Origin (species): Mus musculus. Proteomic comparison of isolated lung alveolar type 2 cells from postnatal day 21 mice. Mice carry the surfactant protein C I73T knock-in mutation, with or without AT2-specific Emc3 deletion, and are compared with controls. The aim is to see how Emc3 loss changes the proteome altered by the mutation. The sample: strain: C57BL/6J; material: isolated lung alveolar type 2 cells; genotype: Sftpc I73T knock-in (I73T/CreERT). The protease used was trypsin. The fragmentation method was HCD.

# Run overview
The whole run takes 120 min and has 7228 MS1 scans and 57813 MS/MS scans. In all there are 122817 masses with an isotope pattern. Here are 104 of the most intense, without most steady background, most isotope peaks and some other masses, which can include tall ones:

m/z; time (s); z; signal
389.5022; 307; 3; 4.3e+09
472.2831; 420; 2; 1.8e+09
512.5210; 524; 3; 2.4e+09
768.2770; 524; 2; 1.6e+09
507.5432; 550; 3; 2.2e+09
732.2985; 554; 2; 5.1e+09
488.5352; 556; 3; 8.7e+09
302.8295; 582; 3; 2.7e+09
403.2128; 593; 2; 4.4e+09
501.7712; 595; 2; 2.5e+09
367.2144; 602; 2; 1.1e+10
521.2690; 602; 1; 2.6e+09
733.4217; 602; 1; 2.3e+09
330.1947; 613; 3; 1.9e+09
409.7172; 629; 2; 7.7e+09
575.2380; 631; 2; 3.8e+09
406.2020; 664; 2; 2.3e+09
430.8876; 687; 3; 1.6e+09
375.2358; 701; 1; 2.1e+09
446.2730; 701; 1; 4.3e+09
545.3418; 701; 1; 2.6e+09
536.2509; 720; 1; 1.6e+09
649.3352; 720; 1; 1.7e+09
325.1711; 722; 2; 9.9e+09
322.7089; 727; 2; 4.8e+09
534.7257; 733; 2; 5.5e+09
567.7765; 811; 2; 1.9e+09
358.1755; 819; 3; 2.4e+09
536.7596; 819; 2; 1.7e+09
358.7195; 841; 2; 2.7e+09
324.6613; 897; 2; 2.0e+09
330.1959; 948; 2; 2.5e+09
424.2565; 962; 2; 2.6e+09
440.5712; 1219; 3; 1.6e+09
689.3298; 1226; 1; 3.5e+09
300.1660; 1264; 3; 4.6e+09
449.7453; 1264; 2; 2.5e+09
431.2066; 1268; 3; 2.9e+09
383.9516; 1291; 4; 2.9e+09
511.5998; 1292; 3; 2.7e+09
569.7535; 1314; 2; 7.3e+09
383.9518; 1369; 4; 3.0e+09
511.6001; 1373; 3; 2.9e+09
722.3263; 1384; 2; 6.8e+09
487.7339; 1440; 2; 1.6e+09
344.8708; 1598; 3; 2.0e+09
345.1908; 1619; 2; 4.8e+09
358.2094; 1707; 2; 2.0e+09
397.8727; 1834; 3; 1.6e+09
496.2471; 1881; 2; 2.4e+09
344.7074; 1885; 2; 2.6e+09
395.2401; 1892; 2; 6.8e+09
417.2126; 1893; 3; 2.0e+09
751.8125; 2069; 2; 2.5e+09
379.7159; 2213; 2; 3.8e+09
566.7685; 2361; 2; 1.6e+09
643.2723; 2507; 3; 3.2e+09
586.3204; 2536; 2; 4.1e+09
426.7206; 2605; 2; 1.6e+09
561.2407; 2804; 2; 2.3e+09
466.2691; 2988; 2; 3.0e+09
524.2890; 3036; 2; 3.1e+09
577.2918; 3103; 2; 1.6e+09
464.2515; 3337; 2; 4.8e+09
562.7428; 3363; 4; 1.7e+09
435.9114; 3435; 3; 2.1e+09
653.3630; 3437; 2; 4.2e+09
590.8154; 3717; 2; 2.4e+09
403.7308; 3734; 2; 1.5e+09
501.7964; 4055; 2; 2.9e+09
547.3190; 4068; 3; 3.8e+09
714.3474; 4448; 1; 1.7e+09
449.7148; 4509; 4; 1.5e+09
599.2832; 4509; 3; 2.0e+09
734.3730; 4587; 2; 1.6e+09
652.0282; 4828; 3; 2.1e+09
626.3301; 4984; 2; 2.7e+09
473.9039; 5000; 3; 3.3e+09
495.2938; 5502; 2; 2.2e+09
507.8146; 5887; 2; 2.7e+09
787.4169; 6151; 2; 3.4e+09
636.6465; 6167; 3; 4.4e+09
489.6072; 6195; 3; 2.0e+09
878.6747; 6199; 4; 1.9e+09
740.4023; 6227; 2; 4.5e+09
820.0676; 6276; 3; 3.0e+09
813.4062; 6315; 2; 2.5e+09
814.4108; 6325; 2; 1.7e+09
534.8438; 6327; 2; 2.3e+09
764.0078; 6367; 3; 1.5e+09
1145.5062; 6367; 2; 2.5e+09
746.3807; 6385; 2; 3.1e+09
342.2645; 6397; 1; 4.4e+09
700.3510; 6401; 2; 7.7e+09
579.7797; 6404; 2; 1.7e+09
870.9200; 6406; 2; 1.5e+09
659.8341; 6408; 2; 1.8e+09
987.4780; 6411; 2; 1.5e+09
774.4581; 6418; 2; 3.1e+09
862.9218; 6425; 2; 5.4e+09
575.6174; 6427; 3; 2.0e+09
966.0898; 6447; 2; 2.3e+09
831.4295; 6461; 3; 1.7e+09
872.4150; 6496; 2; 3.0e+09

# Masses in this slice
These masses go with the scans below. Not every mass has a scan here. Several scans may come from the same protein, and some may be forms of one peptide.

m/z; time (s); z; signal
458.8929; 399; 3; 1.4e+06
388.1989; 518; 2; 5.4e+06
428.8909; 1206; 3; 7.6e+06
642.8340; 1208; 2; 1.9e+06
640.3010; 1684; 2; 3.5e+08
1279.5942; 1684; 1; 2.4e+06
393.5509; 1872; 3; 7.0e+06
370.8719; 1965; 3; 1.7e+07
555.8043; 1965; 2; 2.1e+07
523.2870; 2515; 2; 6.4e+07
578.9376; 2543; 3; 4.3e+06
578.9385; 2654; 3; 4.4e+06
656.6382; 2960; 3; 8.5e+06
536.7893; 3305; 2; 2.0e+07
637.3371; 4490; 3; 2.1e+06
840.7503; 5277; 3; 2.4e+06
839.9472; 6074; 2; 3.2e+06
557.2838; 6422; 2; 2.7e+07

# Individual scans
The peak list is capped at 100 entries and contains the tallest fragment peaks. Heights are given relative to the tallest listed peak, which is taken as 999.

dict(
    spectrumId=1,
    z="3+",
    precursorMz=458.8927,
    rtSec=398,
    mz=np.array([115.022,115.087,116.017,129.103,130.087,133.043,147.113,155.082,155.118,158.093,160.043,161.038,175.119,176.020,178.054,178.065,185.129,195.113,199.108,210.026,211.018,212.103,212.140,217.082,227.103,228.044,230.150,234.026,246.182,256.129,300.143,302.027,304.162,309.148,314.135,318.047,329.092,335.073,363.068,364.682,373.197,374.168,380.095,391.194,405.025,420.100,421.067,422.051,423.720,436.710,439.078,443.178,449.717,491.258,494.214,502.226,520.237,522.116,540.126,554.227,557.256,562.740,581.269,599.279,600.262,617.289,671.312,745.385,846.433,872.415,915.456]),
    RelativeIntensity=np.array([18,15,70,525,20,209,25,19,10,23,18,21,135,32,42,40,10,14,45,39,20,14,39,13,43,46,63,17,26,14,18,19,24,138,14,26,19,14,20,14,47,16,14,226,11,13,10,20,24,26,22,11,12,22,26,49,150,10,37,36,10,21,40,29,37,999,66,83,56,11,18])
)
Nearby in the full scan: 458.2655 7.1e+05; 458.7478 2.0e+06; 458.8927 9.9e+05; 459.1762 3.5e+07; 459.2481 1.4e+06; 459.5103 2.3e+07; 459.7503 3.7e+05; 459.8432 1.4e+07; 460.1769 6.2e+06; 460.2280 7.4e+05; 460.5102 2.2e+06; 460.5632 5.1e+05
Rank 1: DREKEPEAASSR
Chance of being right: 60%
Protein: Ubiquitin carboxyl-terminal hydrolase 39 (Usp39, Q3TIX9), if the peptide is right
Fragment matches: 158.09 = y1-NH3 | 175.12 = y1 | 491.26 = y5 | 557.26 = b10++

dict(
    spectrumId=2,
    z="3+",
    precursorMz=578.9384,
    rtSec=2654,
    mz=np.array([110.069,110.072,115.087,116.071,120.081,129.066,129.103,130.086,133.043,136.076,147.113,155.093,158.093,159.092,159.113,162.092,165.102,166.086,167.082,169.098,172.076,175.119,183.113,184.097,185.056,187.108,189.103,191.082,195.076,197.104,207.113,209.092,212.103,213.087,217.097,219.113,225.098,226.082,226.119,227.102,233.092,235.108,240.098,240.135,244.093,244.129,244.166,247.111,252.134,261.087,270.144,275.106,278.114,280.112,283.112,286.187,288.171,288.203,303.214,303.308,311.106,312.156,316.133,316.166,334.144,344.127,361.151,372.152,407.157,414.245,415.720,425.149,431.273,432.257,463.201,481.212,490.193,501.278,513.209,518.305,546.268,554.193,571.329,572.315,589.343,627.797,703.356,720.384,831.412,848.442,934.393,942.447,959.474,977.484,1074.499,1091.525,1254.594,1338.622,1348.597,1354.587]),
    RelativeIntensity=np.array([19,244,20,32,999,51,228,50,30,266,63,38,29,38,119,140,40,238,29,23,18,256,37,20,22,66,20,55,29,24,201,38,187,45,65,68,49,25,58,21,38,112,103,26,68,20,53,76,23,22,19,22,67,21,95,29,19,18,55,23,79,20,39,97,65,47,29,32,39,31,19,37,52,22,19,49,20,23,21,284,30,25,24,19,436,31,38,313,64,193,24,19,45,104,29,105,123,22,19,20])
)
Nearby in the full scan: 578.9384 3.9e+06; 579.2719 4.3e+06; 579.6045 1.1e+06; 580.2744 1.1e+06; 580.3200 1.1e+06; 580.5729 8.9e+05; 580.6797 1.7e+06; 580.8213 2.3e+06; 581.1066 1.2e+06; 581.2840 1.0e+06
Rank 1: FSVM[Oxidation]YNEQMASQKR
Chance of being right: 99%
Protein: UbiE1 (Tmt1a, Q1XG79)
Fragment matches: 120.08 = F immonium | 136.08 = Y immonium | 158.09 = y1-NH3 | 159.11 = int. SV-CO | 169.10 = int. SV-H2O | 175.12 = y1 | 187.11 = int. SV | 207.11 = a2 | 217.10 = b2-H2O | 226.08 = int. NE-H2O | 235.11 = b2 | 244.09 = int. NE | 247.11 = int. VM[Oxidation] | 278.11 = int. YN | 283.11 = int. M[Oxidation]Y-CO | 286.19 = y2-NH3 | 303.21 = y2 | 311.11 = int. M[Oxidation]Y | 316.13 = int. SVM[Oxidation]-H2O | 316.17 = b3-H2O | 334.14 = int. SVM[Oxidation] | 372.15 = int. NEQ | 407.16 = int. YNE | 414.25 = y3-NH3 | 415.72 = y7-H2O++ | 425.15 = int. M[Oxidation]YN | 431.27 = y3 | 463.20 = b4-H2O | 481.21 = b4 | 501.28 = y4-NH3 | 518.31 = y4 | 546.27 = y9++ | 554.19 = int. M[Oxidation]YNE | 571.33 = y5-H2O | 572.32 = y5-NH3 | 589.34 = y5 | 627.80 = y10++ | 703.36 = y6-NH3 | 720.38 = y6 | 831.41 = y7-NH3 | 848.44 = y7 | 959.47 = y8-H2O | 977.48 = y8 | 1074.50 = y9-NH3 | 1091.53 = y9 | 1254.59 = y10

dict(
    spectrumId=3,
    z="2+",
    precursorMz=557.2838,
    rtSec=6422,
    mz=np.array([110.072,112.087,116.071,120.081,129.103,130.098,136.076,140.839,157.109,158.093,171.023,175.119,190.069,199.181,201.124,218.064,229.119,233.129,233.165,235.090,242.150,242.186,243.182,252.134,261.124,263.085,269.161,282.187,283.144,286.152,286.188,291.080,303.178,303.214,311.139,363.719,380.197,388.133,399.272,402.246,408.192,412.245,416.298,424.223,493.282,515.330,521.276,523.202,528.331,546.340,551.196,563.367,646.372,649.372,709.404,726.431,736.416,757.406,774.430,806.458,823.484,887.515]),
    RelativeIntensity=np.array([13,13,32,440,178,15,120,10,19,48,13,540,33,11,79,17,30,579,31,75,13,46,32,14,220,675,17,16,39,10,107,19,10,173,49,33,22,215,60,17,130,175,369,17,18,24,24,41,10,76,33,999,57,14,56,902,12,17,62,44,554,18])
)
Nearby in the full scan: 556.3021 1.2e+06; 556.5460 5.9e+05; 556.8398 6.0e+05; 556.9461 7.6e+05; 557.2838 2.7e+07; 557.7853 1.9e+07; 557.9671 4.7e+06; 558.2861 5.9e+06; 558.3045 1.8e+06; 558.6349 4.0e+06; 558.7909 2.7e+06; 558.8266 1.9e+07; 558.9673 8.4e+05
Rank 1: C[Pyro-carbamidomethyl]FPYFLKR
Chance of being right: 75%
Protein: UbiE1 (Tmt1a, Q1XG79), if the peptide is right
Fragment matches: 112.09 = R-NH3 immonium | 120.08 = F immonium | 136.08 = Y immonium | 157.11 = y1-H2O | 158.09 = y1-NH3 | 175.12 = y1 | 233.13 = int. PY-CO | 242.19 = int. LK | 261.12 = int. PY | 263.09 = a2 | 282.19 = y4++ | 283.14 = int. YF-CO | 286.19 = y2-NH3 | 291.08 = b2 | 303.21 = y2 | 311.14 = int. YF | 363.72 = y5++ | 388.13 = b3 | 399.27 = y3-NH3 | 408.19 = int. FPY | 412.25 = y6++ | 416.30 = y3 | 424.22 = int. YFL | 521.28 = int. PYFL | 523.20 = a4 | 546.34 = y4-NH3 | 551.20 = b4 | 563.37 = y4 | 649.37 = int. PYFLK | 709.40 = y5-NH3 | 726.43 = y5 | 806.46 = y6-NH3 | 823.48 = y6

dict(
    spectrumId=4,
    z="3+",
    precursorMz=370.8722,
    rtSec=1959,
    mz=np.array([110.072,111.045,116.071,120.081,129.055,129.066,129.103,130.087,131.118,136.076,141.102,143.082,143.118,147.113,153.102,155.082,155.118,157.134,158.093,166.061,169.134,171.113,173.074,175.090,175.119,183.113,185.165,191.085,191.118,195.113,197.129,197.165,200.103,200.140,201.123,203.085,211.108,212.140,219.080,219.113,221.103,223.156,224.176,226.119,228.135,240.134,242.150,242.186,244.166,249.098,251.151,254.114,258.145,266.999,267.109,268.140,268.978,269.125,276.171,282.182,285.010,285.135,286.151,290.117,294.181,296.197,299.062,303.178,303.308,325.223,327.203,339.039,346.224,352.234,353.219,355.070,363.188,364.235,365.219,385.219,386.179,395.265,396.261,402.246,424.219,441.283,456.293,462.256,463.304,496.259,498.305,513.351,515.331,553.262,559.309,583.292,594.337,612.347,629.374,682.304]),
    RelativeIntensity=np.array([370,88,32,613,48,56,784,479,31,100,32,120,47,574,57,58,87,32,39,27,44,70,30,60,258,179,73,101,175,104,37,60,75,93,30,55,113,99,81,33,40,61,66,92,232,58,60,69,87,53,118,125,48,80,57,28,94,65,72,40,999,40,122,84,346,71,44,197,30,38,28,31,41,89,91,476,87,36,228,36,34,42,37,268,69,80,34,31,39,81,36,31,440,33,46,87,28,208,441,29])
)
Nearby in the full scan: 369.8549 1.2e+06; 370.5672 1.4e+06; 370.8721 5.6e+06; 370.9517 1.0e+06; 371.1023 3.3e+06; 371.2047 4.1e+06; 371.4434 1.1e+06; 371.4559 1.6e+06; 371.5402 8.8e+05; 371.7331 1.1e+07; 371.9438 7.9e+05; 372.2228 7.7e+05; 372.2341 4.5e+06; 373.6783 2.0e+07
Rank 1: KIQASSMAFK
Chance of being right: 99%
Protein: Transgelin-2 (Tagln2, Q9WVA4)
Fragment matches: 120.08 = F immonium | 129.10 = y1-H2O | 130.09 = y1-NH3 | 147.11 = y1 | 183.11 = y3++ | 212.14 = b4-H2O++ | 224.18 = b2-H2O | 242.19 = b2 | 276.17 = y2-H2O | 290.12 = int. SMA | 294.18 = y2 | 352.23 = b3-H2O | 353.22 = b3-NH3 | 365.22 = y3 | 441.28 = b4 | 496.26 = y4 | 583.29 = y5

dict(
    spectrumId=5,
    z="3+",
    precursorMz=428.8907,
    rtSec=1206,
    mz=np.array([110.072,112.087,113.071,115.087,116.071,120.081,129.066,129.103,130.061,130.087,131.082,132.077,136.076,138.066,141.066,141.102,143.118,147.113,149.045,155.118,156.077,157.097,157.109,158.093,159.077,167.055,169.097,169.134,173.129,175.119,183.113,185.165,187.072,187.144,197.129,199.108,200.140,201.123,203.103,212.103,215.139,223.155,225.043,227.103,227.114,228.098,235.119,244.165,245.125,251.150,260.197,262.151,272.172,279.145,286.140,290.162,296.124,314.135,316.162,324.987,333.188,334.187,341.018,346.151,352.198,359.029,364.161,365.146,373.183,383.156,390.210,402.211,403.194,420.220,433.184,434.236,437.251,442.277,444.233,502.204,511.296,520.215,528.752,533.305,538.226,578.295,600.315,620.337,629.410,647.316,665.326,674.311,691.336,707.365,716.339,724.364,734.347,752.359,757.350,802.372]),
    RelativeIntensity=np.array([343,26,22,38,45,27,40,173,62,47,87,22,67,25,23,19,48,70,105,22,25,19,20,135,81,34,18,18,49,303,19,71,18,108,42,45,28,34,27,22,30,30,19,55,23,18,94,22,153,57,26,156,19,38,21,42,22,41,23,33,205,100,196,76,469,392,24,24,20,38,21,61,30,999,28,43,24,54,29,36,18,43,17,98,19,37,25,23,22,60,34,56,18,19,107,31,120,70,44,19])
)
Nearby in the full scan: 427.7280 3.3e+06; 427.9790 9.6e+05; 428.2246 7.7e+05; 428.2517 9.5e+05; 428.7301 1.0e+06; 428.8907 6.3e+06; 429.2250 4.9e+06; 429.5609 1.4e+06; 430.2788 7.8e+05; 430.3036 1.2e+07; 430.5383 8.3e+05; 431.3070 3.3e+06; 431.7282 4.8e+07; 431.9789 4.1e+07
Rank 1: TIHPESSISASR
Chance of being right: 99%
Protein: Centrosomal protein POC5 (Poc5, Q9DBS8)
Fragment matches: 110.07 = H immonium | 112.09 = R-NH3 immonium | 131.08 = int. SA-CO | 141.07 = int. SA-H2O | 157.11 = y1-H2O | 158.09 = y1-NH3 | 159.08 = int. SA | 173.13 = int. SI-CO | 175.12 = y1 | 183.11 = int. SI-H2O | 187.14 = a2 | 197.13 = b2-H2O | 199.11 = int. PE-CO | 201.12 = int. SI | 215.14 = b2 | 223.16 = int. IH-CO | 227.10 = int. PE | 235.12 = int. HP | 245.13 = y2-NH3 | 251.15 = int. IH | 262.15 = y2 | 296.12 = int. PES-H2O | 314.14 = int. PES | 316.16 = y3-NH3 | 333.19 = y3 | 334.19 = b3-H2O | 346.15 = int. HPE-H2O | 352.20 = b3 | 364.16 = int. HPE | 402.21 = y4-H2O | 403.19 = y4-NH3 | 420.22 = y4 | 533.31 = y5 | 578.30 = b5 | 620.34 = y6 | 647.32 = b6-H2O | 665.33 = b6 | 707.37 = y7 | 724.36 = a7 | 734.35 = b7-H2O | 752.36 = b7

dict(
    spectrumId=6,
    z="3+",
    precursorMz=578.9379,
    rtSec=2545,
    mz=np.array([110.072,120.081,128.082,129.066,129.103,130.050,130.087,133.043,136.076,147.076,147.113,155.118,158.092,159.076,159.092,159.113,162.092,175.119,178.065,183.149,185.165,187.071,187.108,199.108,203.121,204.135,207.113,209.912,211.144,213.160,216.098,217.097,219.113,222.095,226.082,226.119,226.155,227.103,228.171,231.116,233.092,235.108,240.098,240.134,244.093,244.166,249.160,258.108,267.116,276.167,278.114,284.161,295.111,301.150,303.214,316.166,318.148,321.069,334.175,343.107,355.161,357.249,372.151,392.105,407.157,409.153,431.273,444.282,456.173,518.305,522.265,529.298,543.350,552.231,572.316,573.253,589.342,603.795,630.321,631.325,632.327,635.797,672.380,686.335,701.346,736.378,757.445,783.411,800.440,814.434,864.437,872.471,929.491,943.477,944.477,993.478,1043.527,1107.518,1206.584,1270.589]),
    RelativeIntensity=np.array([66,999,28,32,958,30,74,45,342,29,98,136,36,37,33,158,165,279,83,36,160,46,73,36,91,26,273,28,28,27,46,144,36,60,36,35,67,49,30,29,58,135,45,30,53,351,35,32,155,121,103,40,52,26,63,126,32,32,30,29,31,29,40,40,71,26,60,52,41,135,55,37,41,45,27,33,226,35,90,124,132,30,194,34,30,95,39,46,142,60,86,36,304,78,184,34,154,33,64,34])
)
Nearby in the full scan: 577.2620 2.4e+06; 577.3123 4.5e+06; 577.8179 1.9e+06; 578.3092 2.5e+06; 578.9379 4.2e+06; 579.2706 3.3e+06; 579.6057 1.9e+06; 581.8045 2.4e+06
Same precursor as scan 2, but 2 min earlier. A modification may sit on another residue here, which would move the fragments between the two sites. Recurring here: scan 2's b2, y1, y2, y3, y4 and y5.
Rank 1: FSVMYNEQM[Oxidation]ASQKR
Chance of being right: 99%
Protein: UbiE1 (Tmt1a, Q1XG79)
Fragment matches: 120.08 = F immonium | 136.08 = Y immonium | 158.09 = y1-NH3 | 175.12 = y1 | 207.11 = a2 | 217.10 = b2-H2O | 235.11 = b2 | 303.21 = y2 | 316.17 = b3-H2O | 318.15 = int. SVM | 334.18 = b3 | 372.15 = int. NEQ | 407.16 = int. YNE | 409.15 = int. MYN | 431.27 = y3 | 518.31 = y4 | 572.32 = y5-NH3 | 589.34 = y5 | 603.80 = y10-CH4SO++ | 635.80 = y10++ | 672.38 = y6-CH4SO | 736.38 = y6 | 800.44 = y7-CH4SO | 864.44 = y7 | 993.48 = y8 | 1043.53 = y9-CH4SO | 1107.52 = y9 | 1206.58 = y10-CH4SO | 1270.59 = y10

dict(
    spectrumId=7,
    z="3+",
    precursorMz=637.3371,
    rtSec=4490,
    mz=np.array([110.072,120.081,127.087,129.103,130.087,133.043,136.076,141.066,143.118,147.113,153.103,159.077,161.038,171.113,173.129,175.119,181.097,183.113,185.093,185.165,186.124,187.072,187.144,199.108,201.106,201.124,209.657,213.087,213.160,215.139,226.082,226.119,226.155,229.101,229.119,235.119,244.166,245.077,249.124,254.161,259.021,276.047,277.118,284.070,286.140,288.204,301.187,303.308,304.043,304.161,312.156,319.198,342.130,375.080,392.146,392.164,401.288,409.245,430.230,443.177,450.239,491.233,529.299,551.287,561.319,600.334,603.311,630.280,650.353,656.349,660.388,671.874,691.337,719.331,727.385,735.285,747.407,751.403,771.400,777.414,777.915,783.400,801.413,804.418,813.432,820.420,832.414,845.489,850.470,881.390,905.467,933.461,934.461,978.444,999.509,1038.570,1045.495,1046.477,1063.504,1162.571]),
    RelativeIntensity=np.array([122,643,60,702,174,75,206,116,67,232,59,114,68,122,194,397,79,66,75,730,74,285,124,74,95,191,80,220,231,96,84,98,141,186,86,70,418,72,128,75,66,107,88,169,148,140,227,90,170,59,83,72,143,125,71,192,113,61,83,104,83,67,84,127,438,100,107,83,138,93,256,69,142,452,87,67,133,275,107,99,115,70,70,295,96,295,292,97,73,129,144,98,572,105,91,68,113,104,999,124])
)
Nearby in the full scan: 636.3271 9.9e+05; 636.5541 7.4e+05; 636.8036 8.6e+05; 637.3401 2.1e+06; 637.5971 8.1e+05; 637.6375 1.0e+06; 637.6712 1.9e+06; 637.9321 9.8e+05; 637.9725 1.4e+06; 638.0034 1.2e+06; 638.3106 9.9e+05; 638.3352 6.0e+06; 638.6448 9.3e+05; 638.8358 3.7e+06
Rank 1: GEVAPDRFPTLAGNNPVR
Chance of being right: 90%
Protein: Centrosomal protein POC5 (Poc5, Q9DBS8)
Fragment matches: 120.08 = F immonium | 159.08 = a2 | 175.12 = y1 | 186.12 = y3++ | 187.07 = b2 | 286.14 = b3 | 656.35 = y6 | 727.39 = y7 | 777.41 = y14++ | 777.92 = y14++ 13C | 804.42 = y15-NH3++ | 1038.57 = y10

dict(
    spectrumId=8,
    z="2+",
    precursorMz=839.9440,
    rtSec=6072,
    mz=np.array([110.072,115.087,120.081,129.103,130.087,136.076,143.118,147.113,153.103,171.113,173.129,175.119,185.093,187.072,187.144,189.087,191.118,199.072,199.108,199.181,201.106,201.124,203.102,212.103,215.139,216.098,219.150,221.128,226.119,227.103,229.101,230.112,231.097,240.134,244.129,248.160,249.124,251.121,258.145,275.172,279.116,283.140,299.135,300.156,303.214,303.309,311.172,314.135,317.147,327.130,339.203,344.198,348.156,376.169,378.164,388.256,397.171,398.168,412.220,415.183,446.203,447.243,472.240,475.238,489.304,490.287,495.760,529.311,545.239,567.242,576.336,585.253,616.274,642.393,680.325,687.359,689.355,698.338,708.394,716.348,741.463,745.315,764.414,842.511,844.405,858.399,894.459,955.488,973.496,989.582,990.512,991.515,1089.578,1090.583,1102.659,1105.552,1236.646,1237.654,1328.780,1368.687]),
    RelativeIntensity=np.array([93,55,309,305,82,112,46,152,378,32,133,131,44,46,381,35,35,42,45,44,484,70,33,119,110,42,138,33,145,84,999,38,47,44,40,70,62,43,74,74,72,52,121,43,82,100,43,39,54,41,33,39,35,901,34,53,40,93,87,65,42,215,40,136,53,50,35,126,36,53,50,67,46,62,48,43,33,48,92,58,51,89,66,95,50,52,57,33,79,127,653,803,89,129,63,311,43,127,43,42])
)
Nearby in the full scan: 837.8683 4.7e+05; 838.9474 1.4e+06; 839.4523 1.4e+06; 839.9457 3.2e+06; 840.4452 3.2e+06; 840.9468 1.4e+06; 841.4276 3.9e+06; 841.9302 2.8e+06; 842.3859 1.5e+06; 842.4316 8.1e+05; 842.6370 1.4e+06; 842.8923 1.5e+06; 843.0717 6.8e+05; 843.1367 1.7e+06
Rank 1: TIPMFVPESTSTLQK
Chance of being right: 99%
Protein: B9 domain-containing protein 1 (B9d1, Q9R1S0)
Fragment matches: 120.08 = F immonium | 129.10 = y1-H2O | 130.09 = y1-NH3 | 147.11 = y1 | 187.14 = a2 | 215.14 = b2 | 258.15 = y2-NH3 | 275.17 = y2 | 388.26 = y3 | 489.30 = y4 | 495.76 = y9++ | 576.34 = y5 | 764.41 = y7 | 990.51 = y9 | 991.52 = y9 13C | 1089.58 = y10 | 1236.65 = y11

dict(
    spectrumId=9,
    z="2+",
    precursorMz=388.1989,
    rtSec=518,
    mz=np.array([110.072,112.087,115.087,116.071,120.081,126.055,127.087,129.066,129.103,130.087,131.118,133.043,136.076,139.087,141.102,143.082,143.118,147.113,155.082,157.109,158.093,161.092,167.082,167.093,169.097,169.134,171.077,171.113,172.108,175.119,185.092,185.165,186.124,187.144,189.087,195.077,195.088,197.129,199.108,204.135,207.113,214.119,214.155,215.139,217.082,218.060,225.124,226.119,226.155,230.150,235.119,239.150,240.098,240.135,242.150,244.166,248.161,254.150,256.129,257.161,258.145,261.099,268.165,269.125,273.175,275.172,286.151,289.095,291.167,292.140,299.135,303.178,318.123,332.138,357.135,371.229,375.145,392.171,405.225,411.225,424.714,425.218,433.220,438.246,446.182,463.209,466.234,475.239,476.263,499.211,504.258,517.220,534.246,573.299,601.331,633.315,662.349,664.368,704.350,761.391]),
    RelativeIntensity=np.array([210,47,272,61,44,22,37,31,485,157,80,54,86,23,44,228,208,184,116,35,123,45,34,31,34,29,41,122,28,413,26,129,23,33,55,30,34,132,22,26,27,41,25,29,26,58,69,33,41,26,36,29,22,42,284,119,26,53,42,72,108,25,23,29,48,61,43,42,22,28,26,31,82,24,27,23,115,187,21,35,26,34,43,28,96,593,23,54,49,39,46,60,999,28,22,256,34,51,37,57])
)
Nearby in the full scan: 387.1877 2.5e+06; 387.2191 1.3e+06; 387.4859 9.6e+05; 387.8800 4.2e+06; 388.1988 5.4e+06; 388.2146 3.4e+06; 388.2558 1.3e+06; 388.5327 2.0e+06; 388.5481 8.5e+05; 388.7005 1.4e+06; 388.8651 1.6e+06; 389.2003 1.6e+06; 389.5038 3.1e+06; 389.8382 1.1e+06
Rank 1: AAVAAGC[Carbamidomethyl]R
Chance of being right: 99%
Protein: Cytosol aminopeptidase (Lap3, Q9CPY7)
Fragment matches: 112.09 = R-NH3 immonium | 115.09 = a2 | 129.07 = int. AG | 133.04 = C(cam) immonium | 143.08 = b2 | 143.12 = int. AV-CO | 157.11 = y1-H2O | 158.09 = y1-NH3 | 171.11 = int. AV | 175.12 = y1 | 214.16 = a3 | 218.06 = int. GC[Carbamidomethyl] | 242.15 = b3 | 289.10 = int. AGC[Carbamidomethyl] | 318.12 = y2-NH3 | 375.15 = y3-NH3 | 392.17 = y3 | 446.18 = y4-NH3 | 463.21 = y4 | 517.22 = y5-NH3 | 534.25 = y5 | 633.32 = y6 | 704.35 = y7

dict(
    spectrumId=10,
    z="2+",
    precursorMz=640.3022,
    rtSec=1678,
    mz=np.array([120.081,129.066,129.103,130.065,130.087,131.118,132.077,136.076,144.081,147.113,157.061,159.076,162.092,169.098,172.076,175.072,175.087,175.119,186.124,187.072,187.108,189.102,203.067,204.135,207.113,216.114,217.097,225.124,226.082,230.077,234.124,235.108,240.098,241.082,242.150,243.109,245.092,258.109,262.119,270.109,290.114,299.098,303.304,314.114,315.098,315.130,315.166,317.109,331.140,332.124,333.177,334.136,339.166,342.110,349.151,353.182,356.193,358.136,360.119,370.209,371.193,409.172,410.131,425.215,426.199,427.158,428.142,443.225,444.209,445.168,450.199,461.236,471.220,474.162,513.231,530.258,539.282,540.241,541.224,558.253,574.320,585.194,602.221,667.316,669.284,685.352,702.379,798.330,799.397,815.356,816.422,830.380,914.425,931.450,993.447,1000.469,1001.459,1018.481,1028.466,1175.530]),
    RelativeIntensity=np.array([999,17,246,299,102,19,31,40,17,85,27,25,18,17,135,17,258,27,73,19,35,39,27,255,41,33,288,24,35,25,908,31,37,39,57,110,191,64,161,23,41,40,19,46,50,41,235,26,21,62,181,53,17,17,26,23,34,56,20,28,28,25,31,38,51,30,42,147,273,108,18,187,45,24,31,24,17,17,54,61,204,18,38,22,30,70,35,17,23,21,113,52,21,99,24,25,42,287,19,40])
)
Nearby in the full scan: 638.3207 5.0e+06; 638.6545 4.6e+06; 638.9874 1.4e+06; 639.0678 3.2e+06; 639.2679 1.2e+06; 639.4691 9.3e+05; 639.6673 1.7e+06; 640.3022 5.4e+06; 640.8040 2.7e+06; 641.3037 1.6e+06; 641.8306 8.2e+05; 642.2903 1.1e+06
Rank 1: NFSDNQLQEGK
Chance of being right: 99%
Protein: Transgelin-2 (Tagln2, Q9WVA4)
Fragment matches: 120.08 = F immonium | 129.10 = y1-H2O | 130.09 = y1-NH3 | 147.11 = y1 | 159.08 = int. EG-CO | 175.07 = int. SD-CO | 186.12 = y2-H2O | 187.07 = int. EG | 187.11 = y2-NH3 | 203.07 = int. SD | 204.14 = y2 | 207.11 = int. FS-CO | 217.10 = int. FS-H2O | 230.08 = int. DN | 234.12 = a2 | 235.11 = int. FS | 240.10 = int. QE-H2O | 242.15 = int. QL | 243.11 = int. NQ | 245.09 = b2-NH3 | 258.11 = int. QE | 262.12 = b2 | 299.10 = int. SDN-H2O | 315.13 = int. QEG | 315.17 = y3-H2O | 317.11 = int. SDN | 331.14 = b3-H2O | 332.12 = b3-NH3 | 333.18 = y3 | 349.15 = b3 | 353.18 = int. LQE-H2O | 356.19 = int. NQL | 358.14 = int. DNQ | 370.21 = int. QLQ | 371.19 = int. LQE | 443.23 = y4-H2O | 444.21 = y4-NH3 | 445.17 = int. SDNQ | 461.24 = y4 | 471.22 = int. DNQL | 574.32 = y5 | 685.35 = y6-NH3 | 702.38 = y6 | 799.40 = y7-NH3 | 816.42 = y7 | 914.43 = y8-NH3 | 931.45 = y8 | 1000.47 = y9-H2O | 1001.46 = y9-NH3 | 1018.48 = y9

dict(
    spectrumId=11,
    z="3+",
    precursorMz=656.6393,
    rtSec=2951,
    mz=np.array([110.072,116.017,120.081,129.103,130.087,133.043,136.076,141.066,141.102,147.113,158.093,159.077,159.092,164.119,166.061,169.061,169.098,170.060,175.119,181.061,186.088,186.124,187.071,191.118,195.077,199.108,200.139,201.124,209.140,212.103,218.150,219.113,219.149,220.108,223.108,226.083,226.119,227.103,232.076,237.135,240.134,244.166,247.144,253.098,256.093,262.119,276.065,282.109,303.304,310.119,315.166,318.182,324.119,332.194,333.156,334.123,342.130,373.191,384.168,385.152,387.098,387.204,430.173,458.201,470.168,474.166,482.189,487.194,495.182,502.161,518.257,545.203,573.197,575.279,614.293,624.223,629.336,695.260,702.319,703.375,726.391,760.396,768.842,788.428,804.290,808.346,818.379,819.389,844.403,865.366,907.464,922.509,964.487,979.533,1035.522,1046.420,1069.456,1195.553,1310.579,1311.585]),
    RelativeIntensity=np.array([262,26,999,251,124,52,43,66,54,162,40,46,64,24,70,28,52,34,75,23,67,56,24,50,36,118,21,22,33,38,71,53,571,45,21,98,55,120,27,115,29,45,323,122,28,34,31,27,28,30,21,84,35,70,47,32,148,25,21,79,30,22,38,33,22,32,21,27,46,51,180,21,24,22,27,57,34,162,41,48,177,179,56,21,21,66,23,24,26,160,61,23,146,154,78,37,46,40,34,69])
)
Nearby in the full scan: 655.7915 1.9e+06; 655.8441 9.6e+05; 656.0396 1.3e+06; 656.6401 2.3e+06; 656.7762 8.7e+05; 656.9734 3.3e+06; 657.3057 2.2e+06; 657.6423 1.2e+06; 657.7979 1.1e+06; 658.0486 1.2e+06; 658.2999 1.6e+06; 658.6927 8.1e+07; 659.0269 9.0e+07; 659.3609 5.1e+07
Rank 1: VFANPEDC[Carbamidomethyl]AGFGK[Carbamidomethyl]GENAK
Chance of being right: 65%
Alternatives: VFANPEDC[Carbamidomethyl]AGFGKGE[Carbamidomethyl]NAK, 5%
Protein: Microsomal glutathione S-transferase 1 (Mgst1, Q91VS7), if the peptide is right
Fragment matches, assuming the first: 120.08 = F immonium | 129.10 = y1-H2O | 130.09 = y1-NH3 | 133.04 = C(cam) immonium | 147.11 = y1 | 158.09 = int. AN-CO | 159.08 = int. GE-CO | 169.06 = int. GE-H2O | 186.09 = int. AN | 187.07 = int. GE | 191.12 = int. FA-CO | 199.11 = int. PE-CO | 200.14 = y2-H2O | 201.12 = y2-NH3 | 212.10 = int. NP | 218.15 = y2 | 219.11 = int. FA | 219.15 = a2 | 227.10 = int. PE | 232.08 = int. C[Carbamidomethyl]A | 247.14 = b2 | 262.12 = int. GFG | 276.07 = int. DC[Carbamidomethyl] | 315.17 = y3-NH3 | 318.18 = b3 | 324.12 = int. PED-H2O | 332.19 = y3 | 333.16 = int. FAN | 342.13 = int. PED | 502.16 = int. PEDC[Carbamidomethyl] | 518.26 = y5 | 573.20 = int. PEDC[Carbamidomethyl]A | 703.38 = y6 | 760.40 = y7 | 768.84 = y14++ | 907.46 = y8 | 964.49 = y9 | 1035.52 = y10 | 1195.55 = y11 | 1310.58 = y12

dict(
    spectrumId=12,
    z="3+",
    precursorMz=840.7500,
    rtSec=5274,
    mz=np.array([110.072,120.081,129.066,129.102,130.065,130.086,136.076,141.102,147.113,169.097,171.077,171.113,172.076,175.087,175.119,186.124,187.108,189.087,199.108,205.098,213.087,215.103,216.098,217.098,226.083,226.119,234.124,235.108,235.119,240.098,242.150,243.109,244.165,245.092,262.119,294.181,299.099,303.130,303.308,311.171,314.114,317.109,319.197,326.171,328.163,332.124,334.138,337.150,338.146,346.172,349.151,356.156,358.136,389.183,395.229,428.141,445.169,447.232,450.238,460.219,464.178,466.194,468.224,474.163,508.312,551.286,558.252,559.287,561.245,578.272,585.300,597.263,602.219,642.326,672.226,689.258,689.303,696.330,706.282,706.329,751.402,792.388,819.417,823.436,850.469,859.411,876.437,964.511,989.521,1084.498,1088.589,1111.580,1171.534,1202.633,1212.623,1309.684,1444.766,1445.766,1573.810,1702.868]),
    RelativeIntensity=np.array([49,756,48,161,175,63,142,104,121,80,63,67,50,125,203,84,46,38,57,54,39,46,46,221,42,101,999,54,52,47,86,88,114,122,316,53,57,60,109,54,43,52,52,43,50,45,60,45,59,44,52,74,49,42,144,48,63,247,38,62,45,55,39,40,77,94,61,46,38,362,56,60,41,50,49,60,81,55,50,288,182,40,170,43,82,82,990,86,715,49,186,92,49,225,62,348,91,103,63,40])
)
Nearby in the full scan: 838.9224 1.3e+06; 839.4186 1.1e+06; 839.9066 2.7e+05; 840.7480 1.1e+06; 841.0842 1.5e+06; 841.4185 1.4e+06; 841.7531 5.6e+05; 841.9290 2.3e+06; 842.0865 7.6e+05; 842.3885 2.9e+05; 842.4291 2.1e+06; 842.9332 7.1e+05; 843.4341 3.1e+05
Relative to scan 10, this peptide measures about 1240.64 Da heavier. Shared peaks include scan 10's b2 and b3. Shifted by that mass: scan 10's y2 to 1444.77 (y13 here), y3 to 1573.81 (y14 here).
Rank 1: NFSDNQLQEGK[Carbamidomethyl]NVIGLQMGTNR
Chance of being right: 70%
Protein: Transgelin-2 (Tagln2, Q9WVA4), if the peptide is right
Fragment matches: 120.08 = F immonium | 171.11 = int. IG | 175.12 = y1 | 216.10 = int. TN | 217.10 = int. FS-H2O | 234.12 = a2 | 235.11 = int. FS | 242.15 = int. QL | 243.11 = int. NQ | 245.09 = b2-NH3 | 262.12 = b2 | 299.10 = int. SDN-H2O | 317.11 = int. SDN | 332.12 = b3-NH3 | 349.15 = b3 | 358.14 = int. DNQ | 445.17 = int. SDNQ | 447.23 = y4 | 464.18 = b4 | 561.25 = y5-NH3 | 578.27 = y5 | 689.26 = b6-NH3 | 689.30 = y6-NH3 | 706.28 = b6 | 706.33 = y6 | 819.42 = y7 | 859.41 = y8-NH3 | 876.44 = y8 | 989.52 = y9 | 1088.59 = y10 | 1202.63 = y11 | 1444.77 = y13 | 1445.77 = y13 13C | 1573.81 = y14

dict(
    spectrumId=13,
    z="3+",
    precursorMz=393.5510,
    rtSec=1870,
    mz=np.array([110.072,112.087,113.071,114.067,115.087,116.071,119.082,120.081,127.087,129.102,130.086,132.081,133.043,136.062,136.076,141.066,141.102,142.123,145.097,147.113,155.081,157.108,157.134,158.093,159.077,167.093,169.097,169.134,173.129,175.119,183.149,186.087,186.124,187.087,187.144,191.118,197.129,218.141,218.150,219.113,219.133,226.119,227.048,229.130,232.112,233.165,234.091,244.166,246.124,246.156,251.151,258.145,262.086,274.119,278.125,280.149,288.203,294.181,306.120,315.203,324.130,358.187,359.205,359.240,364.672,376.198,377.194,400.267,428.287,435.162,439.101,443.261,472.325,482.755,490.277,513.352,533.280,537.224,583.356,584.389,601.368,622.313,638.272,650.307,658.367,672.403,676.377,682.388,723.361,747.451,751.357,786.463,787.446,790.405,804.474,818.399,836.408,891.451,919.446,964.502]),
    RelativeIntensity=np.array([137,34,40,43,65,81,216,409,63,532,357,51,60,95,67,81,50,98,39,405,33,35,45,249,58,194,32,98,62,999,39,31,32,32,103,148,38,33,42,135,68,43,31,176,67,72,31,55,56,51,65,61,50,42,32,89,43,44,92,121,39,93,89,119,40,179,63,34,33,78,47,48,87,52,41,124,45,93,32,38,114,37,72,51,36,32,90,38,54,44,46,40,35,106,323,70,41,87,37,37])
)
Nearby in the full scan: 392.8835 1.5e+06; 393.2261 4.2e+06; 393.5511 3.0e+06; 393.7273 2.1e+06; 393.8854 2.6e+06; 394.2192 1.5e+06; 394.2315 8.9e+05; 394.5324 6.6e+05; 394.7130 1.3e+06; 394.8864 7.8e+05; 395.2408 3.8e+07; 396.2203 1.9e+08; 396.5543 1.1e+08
Rank 1: ITC[Carbamidomethyl]GYRLPAK
Chance of being right: 99%
Protein: ADP-ribose glycohydrolase MACROD1 (Macrod1, Q922B1)
Fragment matches: 112.09 = R-NH3 immonium | 129.10 = y1-H2O | 130.09 = y1-NH3 | 133.04 = C(cam) immonium | 136.08 = Y immonium | 147.11 = y1 | 187.14 = a2 | 197.13 = b2-H2O | 218.15 = y2 | 315.20 = y3 | 428.29 = y4 | 482.76 = y8++ | 533.28 = y9++ | 584.39 = y5 | 723.36 = a6 | 747.45 = y6 | 751.36 = b6 | 787.45 = y7-NH3 | 804.47 = y7 | 964.50 = y8

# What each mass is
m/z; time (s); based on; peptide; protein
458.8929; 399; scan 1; DREKEPEAASSR (uncertain); Usp39, if the peptide is right
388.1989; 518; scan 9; AAVAAGC[Carbamidomethyl]R; Lap3
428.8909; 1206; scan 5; TIHPESSISASR; Poc5
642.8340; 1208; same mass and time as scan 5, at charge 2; TIHPESSISASR; Poc5
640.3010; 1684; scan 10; NFSDNQLQEGK; Tagln2
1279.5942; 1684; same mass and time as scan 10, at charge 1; NFSDNQLQEGK; Tagln2
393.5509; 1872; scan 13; ITC[Carbamidomethyl]GYRLPAK; Macrod1
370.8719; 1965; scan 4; KIQASSMAFK; Tagln2
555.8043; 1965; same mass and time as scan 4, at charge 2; KIQASSMAFK; Tagln2
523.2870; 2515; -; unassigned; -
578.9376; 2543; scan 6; FSVMYNEQM[Oxidation]ASQKR; Tmt1a
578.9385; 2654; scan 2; FSVM[Oxidation]YNEQMASQKR; Tmt1a
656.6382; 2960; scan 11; VFANPEDC[Carbamidomethyl]AGFGK[Carbamidomethyl]GENAK (uncertain); Mgst1, if the peptide is right
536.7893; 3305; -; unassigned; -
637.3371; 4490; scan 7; GEVAPDRFPTLAGNNPVR; Poc5
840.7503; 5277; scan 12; NFSDNQLQEGK[Carbamidomethyl]NVIGLQMGTNR (uncertain); Tagln2, if the peptide is right
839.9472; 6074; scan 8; TIPMFVPESTSTLQK; B9d1
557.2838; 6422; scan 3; C[Pyro-carbamidomethyl]FPYFLKR (uncertain); Tmt1a, if the peptide is right

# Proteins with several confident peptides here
- Scans 4 and 10: 2 peptides of Transgelin-2 (Tagln2, Q9WVA4). These scans cover residues 79-88 and 161-171 of its 199 residues. Scan 12 may belong here too.
- Scans 5 and 7: 2 peptides of Centrosomal protein POC5 (Poc5, Q9DBS8). These scans cover residues 54-71 and 526-537 of its 558 residues.